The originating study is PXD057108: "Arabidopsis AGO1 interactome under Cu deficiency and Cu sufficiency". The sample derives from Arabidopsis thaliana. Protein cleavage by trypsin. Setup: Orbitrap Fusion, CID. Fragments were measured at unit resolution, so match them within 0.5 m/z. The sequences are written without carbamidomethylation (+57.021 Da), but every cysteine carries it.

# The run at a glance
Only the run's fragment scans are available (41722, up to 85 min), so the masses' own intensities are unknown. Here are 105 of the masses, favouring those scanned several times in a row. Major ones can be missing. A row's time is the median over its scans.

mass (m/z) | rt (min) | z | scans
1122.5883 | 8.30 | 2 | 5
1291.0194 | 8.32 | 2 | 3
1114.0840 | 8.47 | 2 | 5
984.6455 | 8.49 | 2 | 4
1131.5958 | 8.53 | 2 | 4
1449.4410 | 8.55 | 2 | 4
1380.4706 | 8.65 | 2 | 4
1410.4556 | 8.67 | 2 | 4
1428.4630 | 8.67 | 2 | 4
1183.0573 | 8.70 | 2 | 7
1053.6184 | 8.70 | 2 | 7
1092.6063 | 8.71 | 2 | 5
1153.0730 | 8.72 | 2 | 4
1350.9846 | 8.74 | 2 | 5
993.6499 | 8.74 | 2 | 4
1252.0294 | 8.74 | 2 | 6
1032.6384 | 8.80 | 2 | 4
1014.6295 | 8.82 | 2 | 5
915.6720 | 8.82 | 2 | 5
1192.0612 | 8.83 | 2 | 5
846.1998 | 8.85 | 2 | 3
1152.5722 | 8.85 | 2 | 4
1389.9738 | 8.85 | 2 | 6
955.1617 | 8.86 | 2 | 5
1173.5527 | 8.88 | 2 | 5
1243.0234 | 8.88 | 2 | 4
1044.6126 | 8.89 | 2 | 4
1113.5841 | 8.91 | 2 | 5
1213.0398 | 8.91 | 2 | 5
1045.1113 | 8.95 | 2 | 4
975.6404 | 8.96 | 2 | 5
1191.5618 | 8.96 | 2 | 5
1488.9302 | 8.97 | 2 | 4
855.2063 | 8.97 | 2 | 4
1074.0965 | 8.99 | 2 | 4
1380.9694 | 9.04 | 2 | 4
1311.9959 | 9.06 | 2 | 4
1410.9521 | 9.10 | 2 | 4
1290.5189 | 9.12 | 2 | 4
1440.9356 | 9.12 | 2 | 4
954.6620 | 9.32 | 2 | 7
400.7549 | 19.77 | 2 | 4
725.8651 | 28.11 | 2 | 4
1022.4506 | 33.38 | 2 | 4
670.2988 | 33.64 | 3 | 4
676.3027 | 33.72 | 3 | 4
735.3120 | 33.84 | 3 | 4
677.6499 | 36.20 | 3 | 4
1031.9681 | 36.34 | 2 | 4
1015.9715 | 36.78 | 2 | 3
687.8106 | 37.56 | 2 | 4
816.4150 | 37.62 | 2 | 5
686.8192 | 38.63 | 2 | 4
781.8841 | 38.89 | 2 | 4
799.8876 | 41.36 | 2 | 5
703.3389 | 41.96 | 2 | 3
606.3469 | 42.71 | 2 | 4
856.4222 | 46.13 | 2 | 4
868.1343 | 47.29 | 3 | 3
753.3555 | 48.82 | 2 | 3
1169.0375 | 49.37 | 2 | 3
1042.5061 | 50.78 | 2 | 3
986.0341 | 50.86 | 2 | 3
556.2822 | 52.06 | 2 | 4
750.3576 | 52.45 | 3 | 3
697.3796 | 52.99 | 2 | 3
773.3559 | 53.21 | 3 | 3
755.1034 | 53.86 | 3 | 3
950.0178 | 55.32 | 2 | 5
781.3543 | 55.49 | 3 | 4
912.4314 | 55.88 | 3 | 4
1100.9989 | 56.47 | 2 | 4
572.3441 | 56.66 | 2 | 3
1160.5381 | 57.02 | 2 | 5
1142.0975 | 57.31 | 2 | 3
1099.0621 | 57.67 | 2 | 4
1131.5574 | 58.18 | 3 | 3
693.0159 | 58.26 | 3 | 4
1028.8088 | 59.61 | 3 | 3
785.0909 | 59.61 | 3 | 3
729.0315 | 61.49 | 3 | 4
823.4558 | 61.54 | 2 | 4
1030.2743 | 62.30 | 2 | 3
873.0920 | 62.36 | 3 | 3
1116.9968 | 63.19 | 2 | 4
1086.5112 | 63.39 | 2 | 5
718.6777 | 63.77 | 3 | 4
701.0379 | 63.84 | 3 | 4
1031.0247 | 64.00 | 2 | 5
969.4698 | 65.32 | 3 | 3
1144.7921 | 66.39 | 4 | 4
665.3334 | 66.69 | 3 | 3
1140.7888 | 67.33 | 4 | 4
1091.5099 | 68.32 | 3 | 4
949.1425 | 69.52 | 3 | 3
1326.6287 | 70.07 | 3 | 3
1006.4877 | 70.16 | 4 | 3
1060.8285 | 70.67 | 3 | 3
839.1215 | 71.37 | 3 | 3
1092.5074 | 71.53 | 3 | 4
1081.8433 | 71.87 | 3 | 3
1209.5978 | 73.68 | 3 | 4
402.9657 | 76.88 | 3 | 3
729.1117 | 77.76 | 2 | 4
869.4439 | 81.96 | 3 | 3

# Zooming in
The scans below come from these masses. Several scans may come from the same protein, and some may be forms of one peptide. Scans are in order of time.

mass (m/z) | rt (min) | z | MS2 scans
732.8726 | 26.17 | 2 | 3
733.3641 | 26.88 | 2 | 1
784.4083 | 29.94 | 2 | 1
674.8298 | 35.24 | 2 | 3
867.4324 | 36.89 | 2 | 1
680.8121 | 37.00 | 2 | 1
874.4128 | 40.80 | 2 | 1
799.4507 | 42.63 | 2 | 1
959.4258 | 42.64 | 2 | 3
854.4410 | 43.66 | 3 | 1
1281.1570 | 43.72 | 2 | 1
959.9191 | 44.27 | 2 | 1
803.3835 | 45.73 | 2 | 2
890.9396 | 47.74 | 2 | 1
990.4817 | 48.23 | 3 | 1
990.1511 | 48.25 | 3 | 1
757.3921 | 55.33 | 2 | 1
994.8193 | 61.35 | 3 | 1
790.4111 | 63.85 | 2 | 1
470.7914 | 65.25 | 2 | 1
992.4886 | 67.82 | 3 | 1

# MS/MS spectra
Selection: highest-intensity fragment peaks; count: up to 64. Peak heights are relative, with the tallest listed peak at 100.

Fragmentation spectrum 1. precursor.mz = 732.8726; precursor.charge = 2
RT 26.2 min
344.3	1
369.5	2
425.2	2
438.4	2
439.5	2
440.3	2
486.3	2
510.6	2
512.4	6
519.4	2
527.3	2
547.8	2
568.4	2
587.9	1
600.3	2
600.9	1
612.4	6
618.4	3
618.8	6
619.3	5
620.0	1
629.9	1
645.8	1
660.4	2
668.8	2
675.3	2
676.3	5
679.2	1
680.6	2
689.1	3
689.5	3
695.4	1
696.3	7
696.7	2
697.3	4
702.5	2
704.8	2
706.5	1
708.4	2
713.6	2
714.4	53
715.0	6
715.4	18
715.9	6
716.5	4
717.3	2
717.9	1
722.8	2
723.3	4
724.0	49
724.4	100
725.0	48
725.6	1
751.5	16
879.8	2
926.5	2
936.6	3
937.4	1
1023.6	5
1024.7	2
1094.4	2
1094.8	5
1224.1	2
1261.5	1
Suggested sequence: QLEASGKPESFSGK, very high, 99%
From: Oxygen-evolving enhancer protein 1-2, chloroplastic (PSBO2, Q9S841)
What each peak is: {"438.4": "y4", "751.5": "y7", "440.3": "y8++", "936.6": "y9", "1023.6": "y10", "1094.8": "y11", "547.8": "y11++", "612.4": "y12++", "714.4": "b7", "568.4": "b6-H2O", "696.3": "b7-H2O", "724.0": "p-H2O++", "1024.7": "y10 isotope"}

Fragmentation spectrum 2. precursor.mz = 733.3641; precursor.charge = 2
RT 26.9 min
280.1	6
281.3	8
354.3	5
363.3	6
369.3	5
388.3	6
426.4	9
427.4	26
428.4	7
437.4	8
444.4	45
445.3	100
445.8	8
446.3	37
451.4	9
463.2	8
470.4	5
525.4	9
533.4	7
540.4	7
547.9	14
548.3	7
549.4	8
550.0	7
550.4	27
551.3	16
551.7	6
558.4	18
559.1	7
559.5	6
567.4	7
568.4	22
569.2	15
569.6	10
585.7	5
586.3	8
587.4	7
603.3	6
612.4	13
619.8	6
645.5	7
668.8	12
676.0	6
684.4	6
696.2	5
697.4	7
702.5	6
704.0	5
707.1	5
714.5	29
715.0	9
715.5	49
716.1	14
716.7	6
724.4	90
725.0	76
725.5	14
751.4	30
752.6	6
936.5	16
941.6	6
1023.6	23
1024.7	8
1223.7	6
Compared with scan 1, the neutral mass is about 0.98 Da heavier. Shared peaks include that scan's y7, y9, y10, y11++ and y12++.
Suggested sequence: Q[+0.9840]LEASGKPESFSGK, very high, 98%
From: Oxygen-evolving enhancer protein 1-2, chloroplastic (PSBO2, Q9S841)
What each peak is: {"525.4": "y5", "751.4": "y7", "936.5": "y9", "1023.6": "y10", "547.9": "y11++", "1223.7": "y12", "612.4": "y12++", "668.8": "y13++", "715.5": "b7", "941.6": "b9", "354.3": "b3-H2O", "426.4": "b4-NH3", "697.4": "b7-H2O", "724.4": "p-H2O++", "752.6": "y7 isotope", "1024.7": "y10 isotope"}

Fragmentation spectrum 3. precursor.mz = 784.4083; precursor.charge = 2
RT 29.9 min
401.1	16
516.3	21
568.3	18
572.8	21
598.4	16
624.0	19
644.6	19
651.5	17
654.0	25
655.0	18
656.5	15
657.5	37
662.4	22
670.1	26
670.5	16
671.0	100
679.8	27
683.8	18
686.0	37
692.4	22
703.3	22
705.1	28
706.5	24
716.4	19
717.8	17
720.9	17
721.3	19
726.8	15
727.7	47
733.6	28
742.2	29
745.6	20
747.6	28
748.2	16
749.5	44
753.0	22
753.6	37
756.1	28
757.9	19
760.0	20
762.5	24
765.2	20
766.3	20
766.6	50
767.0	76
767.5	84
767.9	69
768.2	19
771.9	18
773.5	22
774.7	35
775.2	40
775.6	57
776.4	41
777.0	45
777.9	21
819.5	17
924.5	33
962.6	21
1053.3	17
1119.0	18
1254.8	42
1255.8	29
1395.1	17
Suggested sequence: ANKSDKSGYESLLR, high, 90%
From: Aminopeptidase M1 (APM1, Q8VZH2)
What each peak is: {"924.5": "y8", "1254.8": "y11", "516.3": "b5", "644.6": "b6", "762.5": "y6-H2O", "819.5": "y7-H2O", "401.1": "b4 or y3", "775.6": "p-H2O++", "1255.8": "y11 isotope"}

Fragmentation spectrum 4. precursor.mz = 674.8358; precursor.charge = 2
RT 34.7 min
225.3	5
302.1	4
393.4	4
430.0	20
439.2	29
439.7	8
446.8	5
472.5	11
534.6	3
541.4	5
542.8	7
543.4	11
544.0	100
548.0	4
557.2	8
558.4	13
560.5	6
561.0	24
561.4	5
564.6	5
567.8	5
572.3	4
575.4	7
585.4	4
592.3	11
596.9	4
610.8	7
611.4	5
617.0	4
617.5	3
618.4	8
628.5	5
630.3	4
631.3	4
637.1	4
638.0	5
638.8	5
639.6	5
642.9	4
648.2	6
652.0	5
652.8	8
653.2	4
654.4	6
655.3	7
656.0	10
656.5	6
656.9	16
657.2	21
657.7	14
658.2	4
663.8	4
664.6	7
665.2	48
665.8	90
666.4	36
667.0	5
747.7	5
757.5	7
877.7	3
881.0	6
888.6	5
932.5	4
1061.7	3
Suggested sequence: LGGEDIGDNFRR, high, 90%
From: Protein LOW PSII ACCUMULATION 1, chloroplastic (LPA1, Q9SRY4)
What each peak is: {"592.3": "y4", "877.7": "y7", "439.2": "y7++", "472.5": "b5", "585.4": "b6", "757.5": "b8", "575.4": "y4-NH3", "665.8": "p-H2O++"}

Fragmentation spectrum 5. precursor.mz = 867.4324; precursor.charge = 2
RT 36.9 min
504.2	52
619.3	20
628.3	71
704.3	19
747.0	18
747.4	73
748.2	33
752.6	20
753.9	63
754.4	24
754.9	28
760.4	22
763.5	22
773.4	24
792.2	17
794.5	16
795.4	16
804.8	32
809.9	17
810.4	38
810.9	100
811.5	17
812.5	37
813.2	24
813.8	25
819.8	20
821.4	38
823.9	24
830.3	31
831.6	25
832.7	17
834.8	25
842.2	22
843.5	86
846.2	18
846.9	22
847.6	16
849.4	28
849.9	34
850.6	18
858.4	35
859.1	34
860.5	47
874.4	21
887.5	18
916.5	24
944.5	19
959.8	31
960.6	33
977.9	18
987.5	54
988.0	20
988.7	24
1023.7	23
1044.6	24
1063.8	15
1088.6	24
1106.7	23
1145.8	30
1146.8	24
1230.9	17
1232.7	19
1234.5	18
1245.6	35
Suggested sequence: KTMEVDAVIGADGANSR, very high, 99%
From: Geranylgeranyl diphosphate reductase, chloroplastic (CHLP, Q9CA67)
What each peak is: {"504.2": "y5", "619.3": "y6", "747.4": "y8", "860.5": "y9", "959.8": "y10", "1145.8": "y12", "704.3": "b6", "874.4": "b8", "987.5": "b9", "1044.6": "b10", "858.4": "p-H2O++", "1146.8": "y12 isotope"}

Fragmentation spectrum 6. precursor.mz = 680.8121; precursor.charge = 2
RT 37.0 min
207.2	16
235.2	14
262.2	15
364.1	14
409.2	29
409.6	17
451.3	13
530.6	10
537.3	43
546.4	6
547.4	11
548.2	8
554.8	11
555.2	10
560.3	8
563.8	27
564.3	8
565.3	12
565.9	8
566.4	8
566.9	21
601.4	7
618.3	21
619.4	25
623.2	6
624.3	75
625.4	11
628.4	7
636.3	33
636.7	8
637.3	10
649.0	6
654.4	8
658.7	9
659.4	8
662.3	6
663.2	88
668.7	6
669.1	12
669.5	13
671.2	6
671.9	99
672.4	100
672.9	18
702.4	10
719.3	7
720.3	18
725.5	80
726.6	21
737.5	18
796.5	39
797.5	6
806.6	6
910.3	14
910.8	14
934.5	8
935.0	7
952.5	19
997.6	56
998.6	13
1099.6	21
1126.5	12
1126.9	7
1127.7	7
Suggested sequence: SFESNATSQFSR, very high, 99%
From: Uncharacterized protein (AXX17_At3g44550, A0A178V8C7)
What each peak is: {"262.2": "y2", "409.2": "y3", "537.3": "y4", "624.3": "y5", "725.5": "y6", "796.5": "y7", "910.3": "y8", "997.6": "y9", "1126.5": "y10", "563.8": "y10++", "235.2": "b2", "364.1": "b3", "451.3": "b4", "565.3": "b5", "636.3": "b6", "737.5": "b7", "952.5": "b9", "1099.6": "b10", "628.4": "y11-H2O++", "547.4": "b5-H2O", "618.3": "b6-H2O", "619.4": "b6-NH3", "719.3": "b7-H2O", "720.3": "b7-NH3", "934.5": "b9-H2O", "207.2": "a2", "671.9": "p-H2O++", "625.4": "y5 isotope", "726.6": "y6 isotope", "797.5": "y7 isotope", "998.6": "y9 isotope"}

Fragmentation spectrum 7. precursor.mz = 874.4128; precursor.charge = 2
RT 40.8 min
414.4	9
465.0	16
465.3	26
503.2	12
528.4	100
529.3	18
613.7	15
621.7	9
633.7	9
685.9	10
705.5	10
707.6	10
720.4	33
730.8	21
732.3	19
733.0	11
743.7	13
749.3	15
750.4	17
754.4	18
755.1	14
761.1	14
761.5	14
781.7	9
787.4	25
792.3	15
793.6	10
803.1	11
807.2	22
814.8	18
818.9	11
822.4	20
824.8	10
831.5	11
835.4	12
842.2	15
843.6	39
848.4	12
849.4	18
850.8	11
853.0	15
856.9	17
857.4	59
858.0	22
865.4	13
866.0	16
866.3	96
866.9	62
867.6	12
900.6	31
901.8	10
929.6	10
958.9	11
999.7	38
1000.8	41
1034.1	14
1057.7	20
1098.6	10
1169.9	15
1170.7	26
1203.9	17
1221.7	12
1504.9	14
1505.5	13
Suggested sequence: YDDNAAVVIDQEGNPK, moderate, 80%
From: Large ribosomal subunit protein uL14c (rpl14, P56792), if the peptide is right
What each peak is: {"787.4": "y7", "900.6": "y8", "999.7": "y9", "1098.6": "y10", "1169.9": "y11", "749.3": "b7", "848.4": "b8", "1504.9": "b14", "732.3": "b7-NH3", "831.5": "b8-NH3", "865.4": "p-H2O++", "866.3": "p-NH3++", "901.8": "y8 isotope"}

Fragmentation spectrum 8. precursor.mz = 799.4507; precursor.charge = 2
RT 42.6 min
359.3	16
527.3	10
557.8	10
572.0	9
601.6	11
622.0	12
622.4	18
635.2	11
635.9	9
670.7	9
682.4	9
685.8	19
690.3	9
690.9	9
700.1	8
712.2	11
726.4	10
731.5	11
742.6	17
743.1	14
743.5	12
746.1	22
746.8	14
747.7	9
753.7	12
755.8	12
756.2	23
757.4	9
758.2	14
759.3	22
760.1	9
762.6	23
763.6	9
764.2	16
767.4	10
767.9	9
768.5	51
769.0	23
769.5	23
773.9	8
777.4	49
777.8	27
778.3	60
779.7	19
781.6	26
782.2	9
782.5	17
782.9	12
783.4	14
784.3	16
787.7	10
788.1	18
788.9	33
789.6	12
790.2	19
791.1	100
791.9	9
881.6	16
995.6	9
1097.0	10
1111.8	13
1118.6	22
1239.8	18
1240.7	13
Suggested sequence: IIEEQERVIELAR, very high, 98%
From: Uncharacterized protein (AXX17_At3g44550, A0A178V8C7)
What each peak is: {"359.3": "y3", "601.6": "y5", "622.0": "y10++", "743.1": "y12++", "742.6": "b6", "1239.8": "b10", "881.6": "b7-NH3", "1240.7": "b10 isotope"}

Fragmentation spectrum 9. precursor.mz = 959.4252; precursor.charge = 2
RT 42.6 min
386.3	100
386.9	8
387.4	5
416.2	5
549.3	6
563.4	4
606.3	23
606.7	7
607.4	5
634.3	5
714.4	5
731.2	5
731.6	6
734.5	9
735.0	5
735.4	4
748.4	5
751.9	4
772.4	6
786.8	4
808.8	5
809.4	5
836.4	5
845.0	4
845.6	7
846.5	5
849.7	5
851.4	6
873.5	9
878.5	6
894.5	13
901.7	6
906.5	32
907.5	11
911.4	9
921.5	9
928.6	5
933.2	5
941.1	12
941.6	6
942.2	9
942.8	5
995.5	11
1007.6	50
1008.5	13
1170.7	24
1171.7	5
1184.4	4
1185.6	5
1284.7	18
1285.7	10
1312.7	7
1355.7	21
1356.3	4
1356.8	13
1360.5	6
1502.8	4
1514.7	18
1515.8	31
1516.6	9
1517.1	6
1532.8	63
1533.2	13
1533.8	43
Suggested sequence: TAENFANYTGDQGYPGGR, very high, 99%
From: Chlorophyll a-b binding protein, chloroplastic (AN1_LOCUS1714, A0A654EA44)
What each peak is: {"386.3": "y4", "549.3": "y5", "734.5": "y7", "906.5": "y9", "1007.6": "y10", "1170.7": "y11", "1284.7": "y12", "1355.7": "y13", "1502.8": "y14", "751.9": "y14++", "873.5": "y16++", "416.2": "b4", "563.4": "b5", "634.3": "b6", "748.4": "b7", "911.4": "b8", "1312.7": "b12", "1532.8": "b14", "894.5": "b8-NH3", "995.5": "b9-NH3", "1514.7": "b14-H2O", "1515.8": "b14-NH3", "606.3": "y6 or a6", "907.5": "y9 isotope", "1008.5": "y10 isotope", "1171.7": "y11 isotope", "1285.7": "y12 isotope", "1516.6": "b14-NH3 isotope"}

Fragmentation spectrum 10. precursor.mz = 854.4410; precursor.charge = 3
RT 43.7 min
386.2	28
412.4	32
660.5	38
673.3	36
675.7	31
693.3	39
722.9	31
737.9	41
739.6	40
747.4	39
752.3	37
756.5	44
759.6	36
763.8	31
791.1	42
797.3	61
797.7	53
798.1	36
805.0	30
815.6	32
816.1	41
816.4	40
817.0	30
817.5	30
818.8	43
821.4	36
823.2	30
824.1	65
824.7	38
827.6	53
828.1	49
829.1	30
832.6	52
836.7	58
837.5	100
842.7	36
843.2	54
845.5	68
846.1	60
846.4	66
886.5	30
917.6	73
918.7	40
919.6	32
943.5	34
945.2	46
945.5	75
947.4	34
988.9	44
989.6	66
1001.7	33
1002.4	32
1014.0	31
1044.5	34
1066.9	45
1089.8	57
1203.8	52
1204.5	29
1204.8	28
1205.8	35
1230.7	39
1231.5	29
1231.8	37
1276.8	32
Suggested sequence: GDEEELSKENVKNTAASVGEITLK, very high, 99%
From: Oxygen-evolving enhancer protein 1-2, chloroplastic (PSBO2, Q9S841)
What each peak is: {"660.5": "y6", "759.6": "y7", "917.6": "y9", "988.9": "y10", "1089.8": "y11", "1203.8": "y12", "837.5": "y16++", "945.5": "y18++", "1001.7": "y19++", "673.3": "b6", "1230.7": "b11", "823.2": "b15++", "1044.5": "b20++", "918.7": "y9 isotope"}

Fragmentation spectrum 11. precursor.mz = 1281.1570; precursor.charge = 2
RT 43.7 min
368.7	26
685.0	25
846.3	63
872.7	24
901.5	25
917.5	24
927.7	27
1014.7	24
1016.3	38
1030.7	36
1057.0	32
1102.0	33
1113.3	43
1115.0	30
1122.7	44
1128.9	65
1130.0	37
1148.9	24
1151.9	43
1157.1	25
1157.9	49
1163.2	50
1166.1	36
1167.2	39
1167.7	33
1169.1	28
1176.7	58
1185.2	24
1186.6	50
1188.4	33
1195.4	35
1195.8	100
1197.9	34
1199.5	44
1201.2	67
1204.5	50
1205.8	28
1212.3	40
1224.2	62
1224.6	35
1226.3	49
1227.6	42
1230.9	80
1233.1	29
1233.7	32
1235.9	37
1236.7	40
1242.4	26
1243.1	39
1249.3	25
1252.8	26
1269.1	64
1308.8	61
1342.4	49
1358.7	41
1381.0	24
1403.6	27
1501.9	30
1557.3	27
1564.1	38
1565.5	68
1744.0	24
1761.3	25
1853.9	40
Suggested sequence: GDEEELSKENVKNTAASVGEITLK, high, 90%
From: Oxygen-evolving enhancer protein 1-2, chloroplastic (PSBO2, Q9S841)
What each peak is: {"846.3": "y8", "917.5": "y9", "901.5": "y17++", "1195.4": "y22++", "1252.8": "y23++", "1358.7": "b12"}

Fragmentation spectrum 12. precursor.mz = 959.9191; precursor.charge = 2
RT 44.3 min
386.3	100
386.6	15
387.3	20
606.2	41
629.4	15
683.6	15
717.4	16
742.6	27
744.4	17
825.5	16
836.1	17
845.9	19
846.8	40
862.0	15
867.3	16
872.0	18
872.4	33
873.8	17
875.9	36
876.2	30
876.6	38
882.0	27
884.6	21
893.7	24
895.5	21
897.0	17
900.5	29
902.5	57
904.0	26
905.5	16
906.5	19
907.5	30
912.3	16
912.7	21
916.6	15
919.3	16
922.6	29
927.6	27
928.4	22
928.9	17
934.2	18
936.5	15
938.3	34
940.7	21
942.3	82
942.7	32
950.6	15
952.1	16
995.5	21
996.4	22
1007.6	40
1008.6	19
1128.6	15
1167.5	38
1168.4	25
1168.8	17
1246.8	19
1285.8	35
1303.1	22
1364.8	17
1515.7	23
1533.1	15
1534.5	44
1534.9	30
Suggested sequence: TAENFAN[+0.9840]YTGDQGYPGGR, very low, 25%; or TAEN[+0.9840]FANYTGDQGYPGGR, very low, 15%
From: Chlorophyll a-b binding protein, chloroplastic (AN1_LOCUS1714, A0A654EA44), if the peptide is right
What each peak is, taking the likeliest candidate: {"386.3": "y4", "606.2": "y6", "906.5": "y9", "1007.6": "y10", "1285.8": "y12", "912.3": "b8", "717.4": "y7-NH3", "895.5": "b8-NH3", "995.5": "b9-H2O", "996.4": "b9-NH3", "1167.5": "b11-H2O", "1515.7": "b14-H2O", "884.6": "a8", "1008.6": "y10 isotope", "1168.4": "b11-H2O isotope"}

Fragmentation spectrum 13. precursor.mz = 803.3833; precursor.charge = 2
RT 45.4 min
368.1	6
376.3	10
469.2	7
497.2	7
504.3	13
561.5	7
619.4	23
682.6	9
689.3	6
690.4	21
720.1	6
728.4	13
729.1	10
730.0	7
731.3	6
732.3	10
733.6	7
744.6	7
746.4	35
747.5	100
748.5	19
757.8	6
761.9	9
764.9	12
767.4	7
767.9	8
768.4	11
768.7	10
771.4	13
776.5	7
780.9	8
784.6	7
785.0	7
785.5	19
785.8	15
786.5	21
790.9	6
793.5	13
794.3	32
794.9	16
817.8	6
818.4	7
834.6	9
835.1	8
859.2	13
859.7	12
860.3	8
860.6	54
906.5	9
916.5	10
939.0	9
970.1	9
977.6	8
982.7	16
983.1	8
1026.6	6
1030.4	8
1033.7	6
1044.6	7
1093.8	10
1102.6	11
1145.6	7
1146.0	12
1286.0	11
Compared with scan 5, the neutral mass is about 128.10 Da lighter. Recurring here: that scan's y5, y6, y8, y9 and y12. Shifted by that mass: scan 5's b8 to 746.4 (b7 here), b9 to 859.7 (b8 here), b10 to 916.5 (b9 here).
Suggested sequence: TMEVDAVIGADGANSR, very high, 99%
From: Geranylgeranyl diphosphate reductase, chloroplastic (CHLP, Q9CA67)
What each peak is: {"376.3": "y3", "504.3": "y5", "619.4": "y6", "690.4": "y7", "747.5": "y8", "860.6": "y9", "1030.4": "y11", "1145.6": "y12", "746.4": "b7", "859.7": "b8", "916.5": "b9", "1102.6": "b11", "728.4": "b7-H2O", "794.3": "p-H2O++", "748.5": "y8 isotope"}

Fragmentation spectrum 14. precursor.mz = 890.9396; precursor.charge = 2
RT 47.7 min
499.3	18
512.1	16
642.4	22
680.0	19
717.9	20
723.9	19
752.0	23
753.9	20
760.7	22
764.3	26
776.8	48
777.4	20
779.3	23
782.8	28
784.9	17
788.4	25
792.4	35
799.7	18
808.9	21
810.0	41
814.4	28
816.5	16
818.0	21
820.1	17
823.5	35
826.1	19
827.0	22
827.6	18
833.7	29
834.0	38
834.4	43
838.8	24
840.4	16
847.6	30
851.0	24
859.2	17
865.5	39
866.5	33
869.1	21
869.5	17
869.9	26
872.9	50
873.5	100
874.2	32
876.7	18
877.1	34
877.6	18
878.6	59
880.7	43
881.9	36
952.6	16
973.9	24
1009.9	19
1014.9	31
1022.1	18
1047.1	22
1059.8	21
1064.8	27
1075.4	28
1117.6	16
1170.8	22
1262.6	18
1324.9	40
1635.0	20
Suggested sequence: DIEVMEAKTPEDIYK, very high, 99%
From: 26S proteasome non-ATPase regulatory subunit 2 homolog A (RPN1A, Q9SIV2) (or a close relative)
What each peak is: {"764.3": "y6", "865.5": "y7", "1064.8": "y9", "1324.9": "y11", "776.8": "y13++", "833.7": "y14++", "788.4": "b7", "680.0": "b12++", "1635.0": "b14"}

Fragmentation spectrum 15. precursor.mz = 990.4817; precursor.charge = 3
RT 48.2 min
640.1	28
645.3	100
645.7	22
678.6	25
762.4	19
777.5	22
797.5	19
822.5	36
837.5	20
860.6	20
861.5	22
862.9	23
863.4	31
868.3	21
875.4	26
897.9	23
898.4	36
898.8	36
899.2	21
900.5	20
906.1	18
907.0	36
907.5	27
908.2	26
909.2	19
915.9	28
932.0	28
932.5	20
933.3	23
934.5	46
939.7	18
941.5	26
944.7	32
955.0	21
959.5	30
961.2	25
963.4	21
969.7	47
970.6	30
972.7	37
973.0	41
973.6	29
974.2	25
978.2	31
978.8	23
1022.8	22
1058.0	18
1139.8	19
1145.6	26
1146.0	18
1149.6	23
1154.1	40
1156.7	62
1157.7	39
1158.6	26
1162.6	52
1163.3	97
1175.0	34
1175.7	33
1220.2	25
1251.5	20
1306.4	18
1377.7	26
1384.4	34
Suggested sequence: SRGNPQPVNAAGVESGSDAPTSLMPGLCAK picked at isotope +1, very low, 25%
From: Expressed protein (At2g44640, O80503), if the peptide is right
What each peak is: {"645.3": "y6", "1149.6": "b12", "1377.7": "b14", "862.9": "b18++", "897.9": "b19++", "1162.6": "b24++", "932.5": "b9-H2O"}

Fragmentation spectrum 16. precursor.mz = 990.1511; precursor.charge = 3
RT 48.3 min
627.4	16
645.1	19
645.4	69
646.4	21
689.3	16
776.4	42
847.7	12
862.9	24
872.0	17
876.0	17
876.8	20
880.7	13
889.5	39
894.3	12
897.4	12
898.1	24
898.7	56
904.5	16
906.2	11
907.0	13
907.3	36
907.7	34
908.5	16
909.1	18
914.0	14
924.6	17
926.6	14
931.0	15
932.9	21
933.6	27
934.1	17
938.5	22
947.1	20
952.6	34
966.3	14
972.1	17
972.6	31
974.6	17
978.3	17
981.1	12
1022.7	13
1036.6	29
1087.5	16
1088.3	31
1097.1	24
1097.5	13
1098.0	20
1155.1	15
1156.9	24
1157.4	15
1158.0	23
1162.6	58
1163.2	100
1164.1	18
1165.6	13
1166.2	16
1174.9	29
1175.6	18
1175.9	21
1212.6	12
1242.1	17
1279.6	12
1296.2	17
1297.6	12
Suggested sequence: SRGNPQPVNAAGVESGSDAPTSLMPGLCAK, high, 90%
From: Expressed protein (At2g44640, O80503)
What each peak is: {"645.4": "y6", "776.4": "y7", "889.5": "y8", "974.6": "y20++", "898.1": "b19++", "1097.1": "b23++", "1162.6": "b24++", "1296.2": "b27++", "627.4": "y6-H2O", "1088.3": "b23-H2O++", "646.4": "y6 isotope"}

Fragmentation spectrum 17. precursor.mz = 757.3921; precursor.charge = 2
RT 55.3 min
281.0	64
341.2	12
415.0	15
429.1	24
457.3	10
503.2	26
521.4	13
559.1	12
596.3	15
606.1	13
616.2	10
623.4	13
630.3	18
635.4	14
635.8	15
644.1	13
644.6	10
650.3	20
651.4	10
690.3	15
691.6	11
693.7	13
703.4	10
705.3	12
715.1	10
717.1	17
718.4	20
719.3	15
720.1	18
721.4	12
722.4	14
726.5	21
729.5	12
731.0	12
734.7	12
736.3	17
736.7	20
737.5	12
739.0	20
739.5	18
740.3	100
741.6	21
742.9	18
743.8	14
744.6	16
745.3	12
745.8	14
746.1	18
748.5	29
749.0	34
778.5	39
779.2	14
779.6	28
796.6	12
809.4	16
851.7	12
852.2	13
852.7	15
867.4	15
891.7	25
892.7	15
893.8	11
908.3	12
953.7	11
Suggested sequence: MLQSYLGAEVFQK, very high, 99%
From: Aminopeptidase M1 (APM1, Q8VZH2)
What each peak is: {"521.4": "y4", "650.3": "y5", "721.4": "y6", "778.5": "y7", "891.7": "y8", "623.4": "b5", "736.3": "b6", "718.4": "b6-H2O", "748.5": "p-H2O++", "651.4": "y5 isotope", "892.7": "y8 isotope"}

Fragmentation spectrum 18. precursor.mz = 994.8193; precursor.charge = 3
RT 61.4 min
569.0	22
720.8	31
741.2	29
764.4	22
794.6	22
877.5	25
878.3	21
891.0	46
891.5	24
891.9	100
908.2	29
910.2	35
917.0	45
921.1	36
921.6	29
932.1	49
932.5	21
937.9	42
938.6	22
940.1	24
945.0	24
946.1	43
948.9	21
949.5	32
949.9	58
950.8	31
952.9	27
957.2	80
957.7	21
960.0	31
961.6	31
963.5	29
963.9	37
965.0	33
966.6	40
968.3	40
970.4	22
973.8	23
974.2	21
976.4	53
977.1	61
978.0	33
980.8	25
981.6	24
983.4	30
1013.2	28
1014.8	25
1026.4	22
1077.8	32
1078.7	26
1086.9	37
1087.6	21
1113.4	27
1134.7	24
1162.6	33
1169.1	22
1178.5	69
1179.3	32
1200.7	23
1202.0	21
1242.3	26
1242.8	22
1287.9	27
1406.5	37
Suggested sequence: VALDTQSLEEDPDSGKLADFSPLTN[+0.9840]YR, moderate, 70%
From: Tripeptidyl-peptidase 2 (TPP2, F4JVN6), if the peptide is right
What each peak is: {"764.4": "y6", "1113.4": "y9", "891.9": "y16++", "948.9": "y17++", "1077.8": "y19++", "1134.7": "y20++", "1178.5": "y21++", "1242.3": "y22++", "1406.5": "y25++"}

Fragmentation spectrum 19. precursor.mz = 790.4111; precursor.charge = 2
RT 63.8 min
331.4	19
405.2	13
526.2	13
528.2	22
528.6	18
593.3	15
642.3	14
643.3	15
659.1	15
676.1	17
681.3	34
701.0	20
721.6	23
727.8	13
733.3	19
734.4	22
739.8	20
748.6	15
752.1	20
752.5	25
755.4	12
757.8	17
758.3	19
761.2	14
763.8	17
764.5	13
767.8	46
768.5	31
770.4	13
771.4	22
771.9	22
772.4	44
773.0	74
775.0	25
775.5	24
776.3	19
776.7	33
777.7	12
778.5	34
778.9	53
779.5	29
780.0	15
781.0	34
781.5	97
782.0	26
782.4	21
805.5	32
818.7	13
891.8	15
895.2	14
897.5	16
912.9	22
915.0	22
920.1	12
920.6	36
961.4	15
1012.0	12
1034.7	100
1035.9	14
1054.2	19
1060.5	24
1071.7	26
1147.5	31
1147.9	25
Suggested sequence: FATILNDPDLASFR, high, 90%
From: Protein LOW PSII ACCUMULATION 1, chloroplastic (LPA1, Q9SRY4)
What each peak is: {"593.3": "y5", "805.5": "y7", "920.6": "y8", "1034.7": "y9", "1147.5": "y10", "681.3": "y12++", "775.5": "b7", "642.3": "b6-H2O", "643.3": "b6-NH3", "781.5": "p-H2O++"}

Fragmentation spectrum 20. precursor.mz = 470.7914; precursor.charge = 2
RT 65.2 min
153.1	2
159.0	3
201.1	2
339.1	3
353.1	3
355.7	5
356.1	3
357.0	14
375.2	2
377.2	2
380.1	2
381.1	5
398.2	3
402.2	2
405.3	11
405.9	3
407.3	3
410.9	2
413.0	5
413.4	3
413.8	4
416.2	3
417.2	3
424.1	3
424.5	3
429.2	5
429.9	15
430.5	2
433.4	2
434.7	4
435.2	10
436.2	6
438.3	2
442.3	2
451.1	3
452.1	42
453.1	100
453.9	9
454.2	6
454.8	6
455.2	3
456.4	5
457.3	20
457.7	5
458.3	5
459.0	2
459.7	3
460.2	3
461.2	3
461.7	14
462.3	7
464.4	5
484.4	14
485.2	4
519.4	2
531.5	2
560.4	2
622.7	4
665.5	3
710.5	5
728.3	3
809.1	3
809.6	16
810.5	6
Suggested sequence: IVSLAPEVL, high, 90%
From: Large ribosomal subunit protein uL14c (rpl14, P56792)
What each peak is: {"457.3": "y4", "413.4": "b4", "484.4": "b5", "809.6": "b8", "461.7": "p-H2O++", "810.5": "b8 isotope"}

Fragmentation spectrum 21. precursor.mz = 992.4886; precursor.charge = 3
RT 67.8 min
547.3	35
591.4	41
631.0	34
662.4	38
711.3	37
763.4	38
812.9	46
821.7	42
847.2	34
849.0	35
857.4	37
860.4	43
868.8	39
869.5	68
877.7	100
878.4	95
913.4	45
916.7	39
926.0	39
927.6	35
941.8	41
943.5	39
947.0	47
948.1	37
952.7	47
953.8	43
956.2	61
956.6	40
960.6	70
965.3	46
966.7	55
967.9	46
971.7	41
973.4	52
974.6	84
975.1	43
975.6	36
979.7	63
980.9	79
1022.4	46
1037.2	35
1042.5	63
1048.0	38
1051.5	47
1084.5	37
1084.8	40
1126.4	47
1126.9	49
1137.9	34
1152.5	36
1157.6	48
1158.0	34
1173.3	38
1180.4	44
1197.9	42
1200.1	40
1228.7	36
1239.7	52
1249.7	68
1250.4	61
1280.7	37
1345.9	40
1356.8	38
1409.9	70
Suggested sequence: NATESQSLTSIDRYGILDDSFALTMAR, high, 90%
From: Aminopeptidase M1 (APM1, Q8VZH2)
What each peak is: {"591.4": "y5", "662.4": "y6", "1239.7": "y11", "1409.9": "y13", "1173.3": "y21++", "1280.7": "y23++", "926.0": "b17++", "1084.5": "b20++", "1157.6": "b21++", "1249.7": "b23++"}

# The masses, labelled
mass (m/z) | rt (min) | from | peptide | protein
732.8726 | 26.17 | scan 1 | QLEASGKPESFSGK | PSBO2
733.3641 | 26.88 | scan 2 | Q[+0.9840]LEASGKPESFSGK | PSBO2
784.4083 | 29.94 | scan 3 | ANKSDKSGYESLLR | APM1
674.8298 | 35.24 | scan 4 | LGGEDIGDNFRR | LPA1
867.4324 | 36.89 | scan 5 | KTMEVDAVIGADGANSR | CHLP
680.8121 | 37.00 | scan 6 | SFESNATSQFSR | Uncharacterized protein (A0A178V8C7)
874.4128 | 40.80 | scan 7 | YDDNAAVVIDQEGNPK (uncertain) | rpl14, if the peptide is right
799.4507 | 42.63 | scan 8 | IIEEQERVIELAR | Uncharacterized protein (A0A178V8C7)
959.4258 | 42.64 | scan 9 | TAENFANYTGDQGYPGGR | Chlorophyll a-b binding protein, chloroplastic (A0A654EA44)
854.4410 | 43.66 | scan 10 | GDEEELSKENVKNTAASVGEITLK | PSBO2
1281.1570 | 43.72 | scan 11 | GDEEELSKENVKNTAASVGEITLK | PSBO2
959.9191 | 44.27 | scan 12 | TAENFAN[+0.9840]YTGDQGYPGGR (only a guess) | Chlorophyll a-b binding protein, chloroplastic (A0A654EA44), if the peptide is right
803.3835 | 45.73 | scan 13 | TMEVDAVIGADGANSR | CHLP
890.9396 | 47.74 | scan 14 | DIEVMEAKTPEDIYK | RPN1A (or a close relative)
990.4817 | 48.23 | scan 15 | SRGNPQPVNAAGVESGSDAPTSLMPGLCAK picked at isotope +1 (only a guess) | Expressed protein (O80503), if the peptide is right
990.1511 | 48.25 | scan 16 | SRGNPQPVNAAGVESGSDAPTSLMPGLCAK | Expressed protein (O80503)
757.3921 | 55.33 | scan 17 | MLQSYLGAEVFQK | APM1
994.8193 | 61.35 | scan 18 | VALDTQSLEEDPDSGKLADFSPLTN[+0.9840]YR (uncertain) | TPP2, if the peptide is right
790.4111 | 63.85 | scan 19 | FATILNDPDLASFR | LPA1
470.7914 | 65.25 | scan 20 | IVSLAPEVL | rpl14
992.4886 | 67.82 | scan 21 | NATESQSLTSIDRYGILDDSFALTMAR | APM1

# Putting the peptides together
- Scans 1, 2, 10 and 11: 2 peptides of Oxygen-evolving enhancer protein 1-2, chloroplastic (PSBO2, Q9S841). These scans cover residues 216-229 and 264-287 of its 331 residues.
- Scans 3, 17 and 21: 3 peptides of Aminopeptidase M1 (APM1, Q8VZH2). These scans cover residues 401-413, 561-587 and 717-730 of its 879 residues.
- Scans 4 and 19: 2 peptides of Protein LOW PSII ACCUMULATION 1, chloroplastic (LPA1, Q9SRY4). These scans cover residues 146-159 and 173-184 of its 453 residues.
- Scans 5 and 13: 2 peptides of Geranylgeranyl diphosphate reductase, chloroplastic (CHLP, Q9CA67). These scans cover residues 201-217 of its 467 residues.
- Scans 6 and 8: 2 peptides of Uncharacterized protein (AXX17_At3g44550, A0A178V8C7). These scans cover residues 525-537 and 676-687 of its 2221 residues.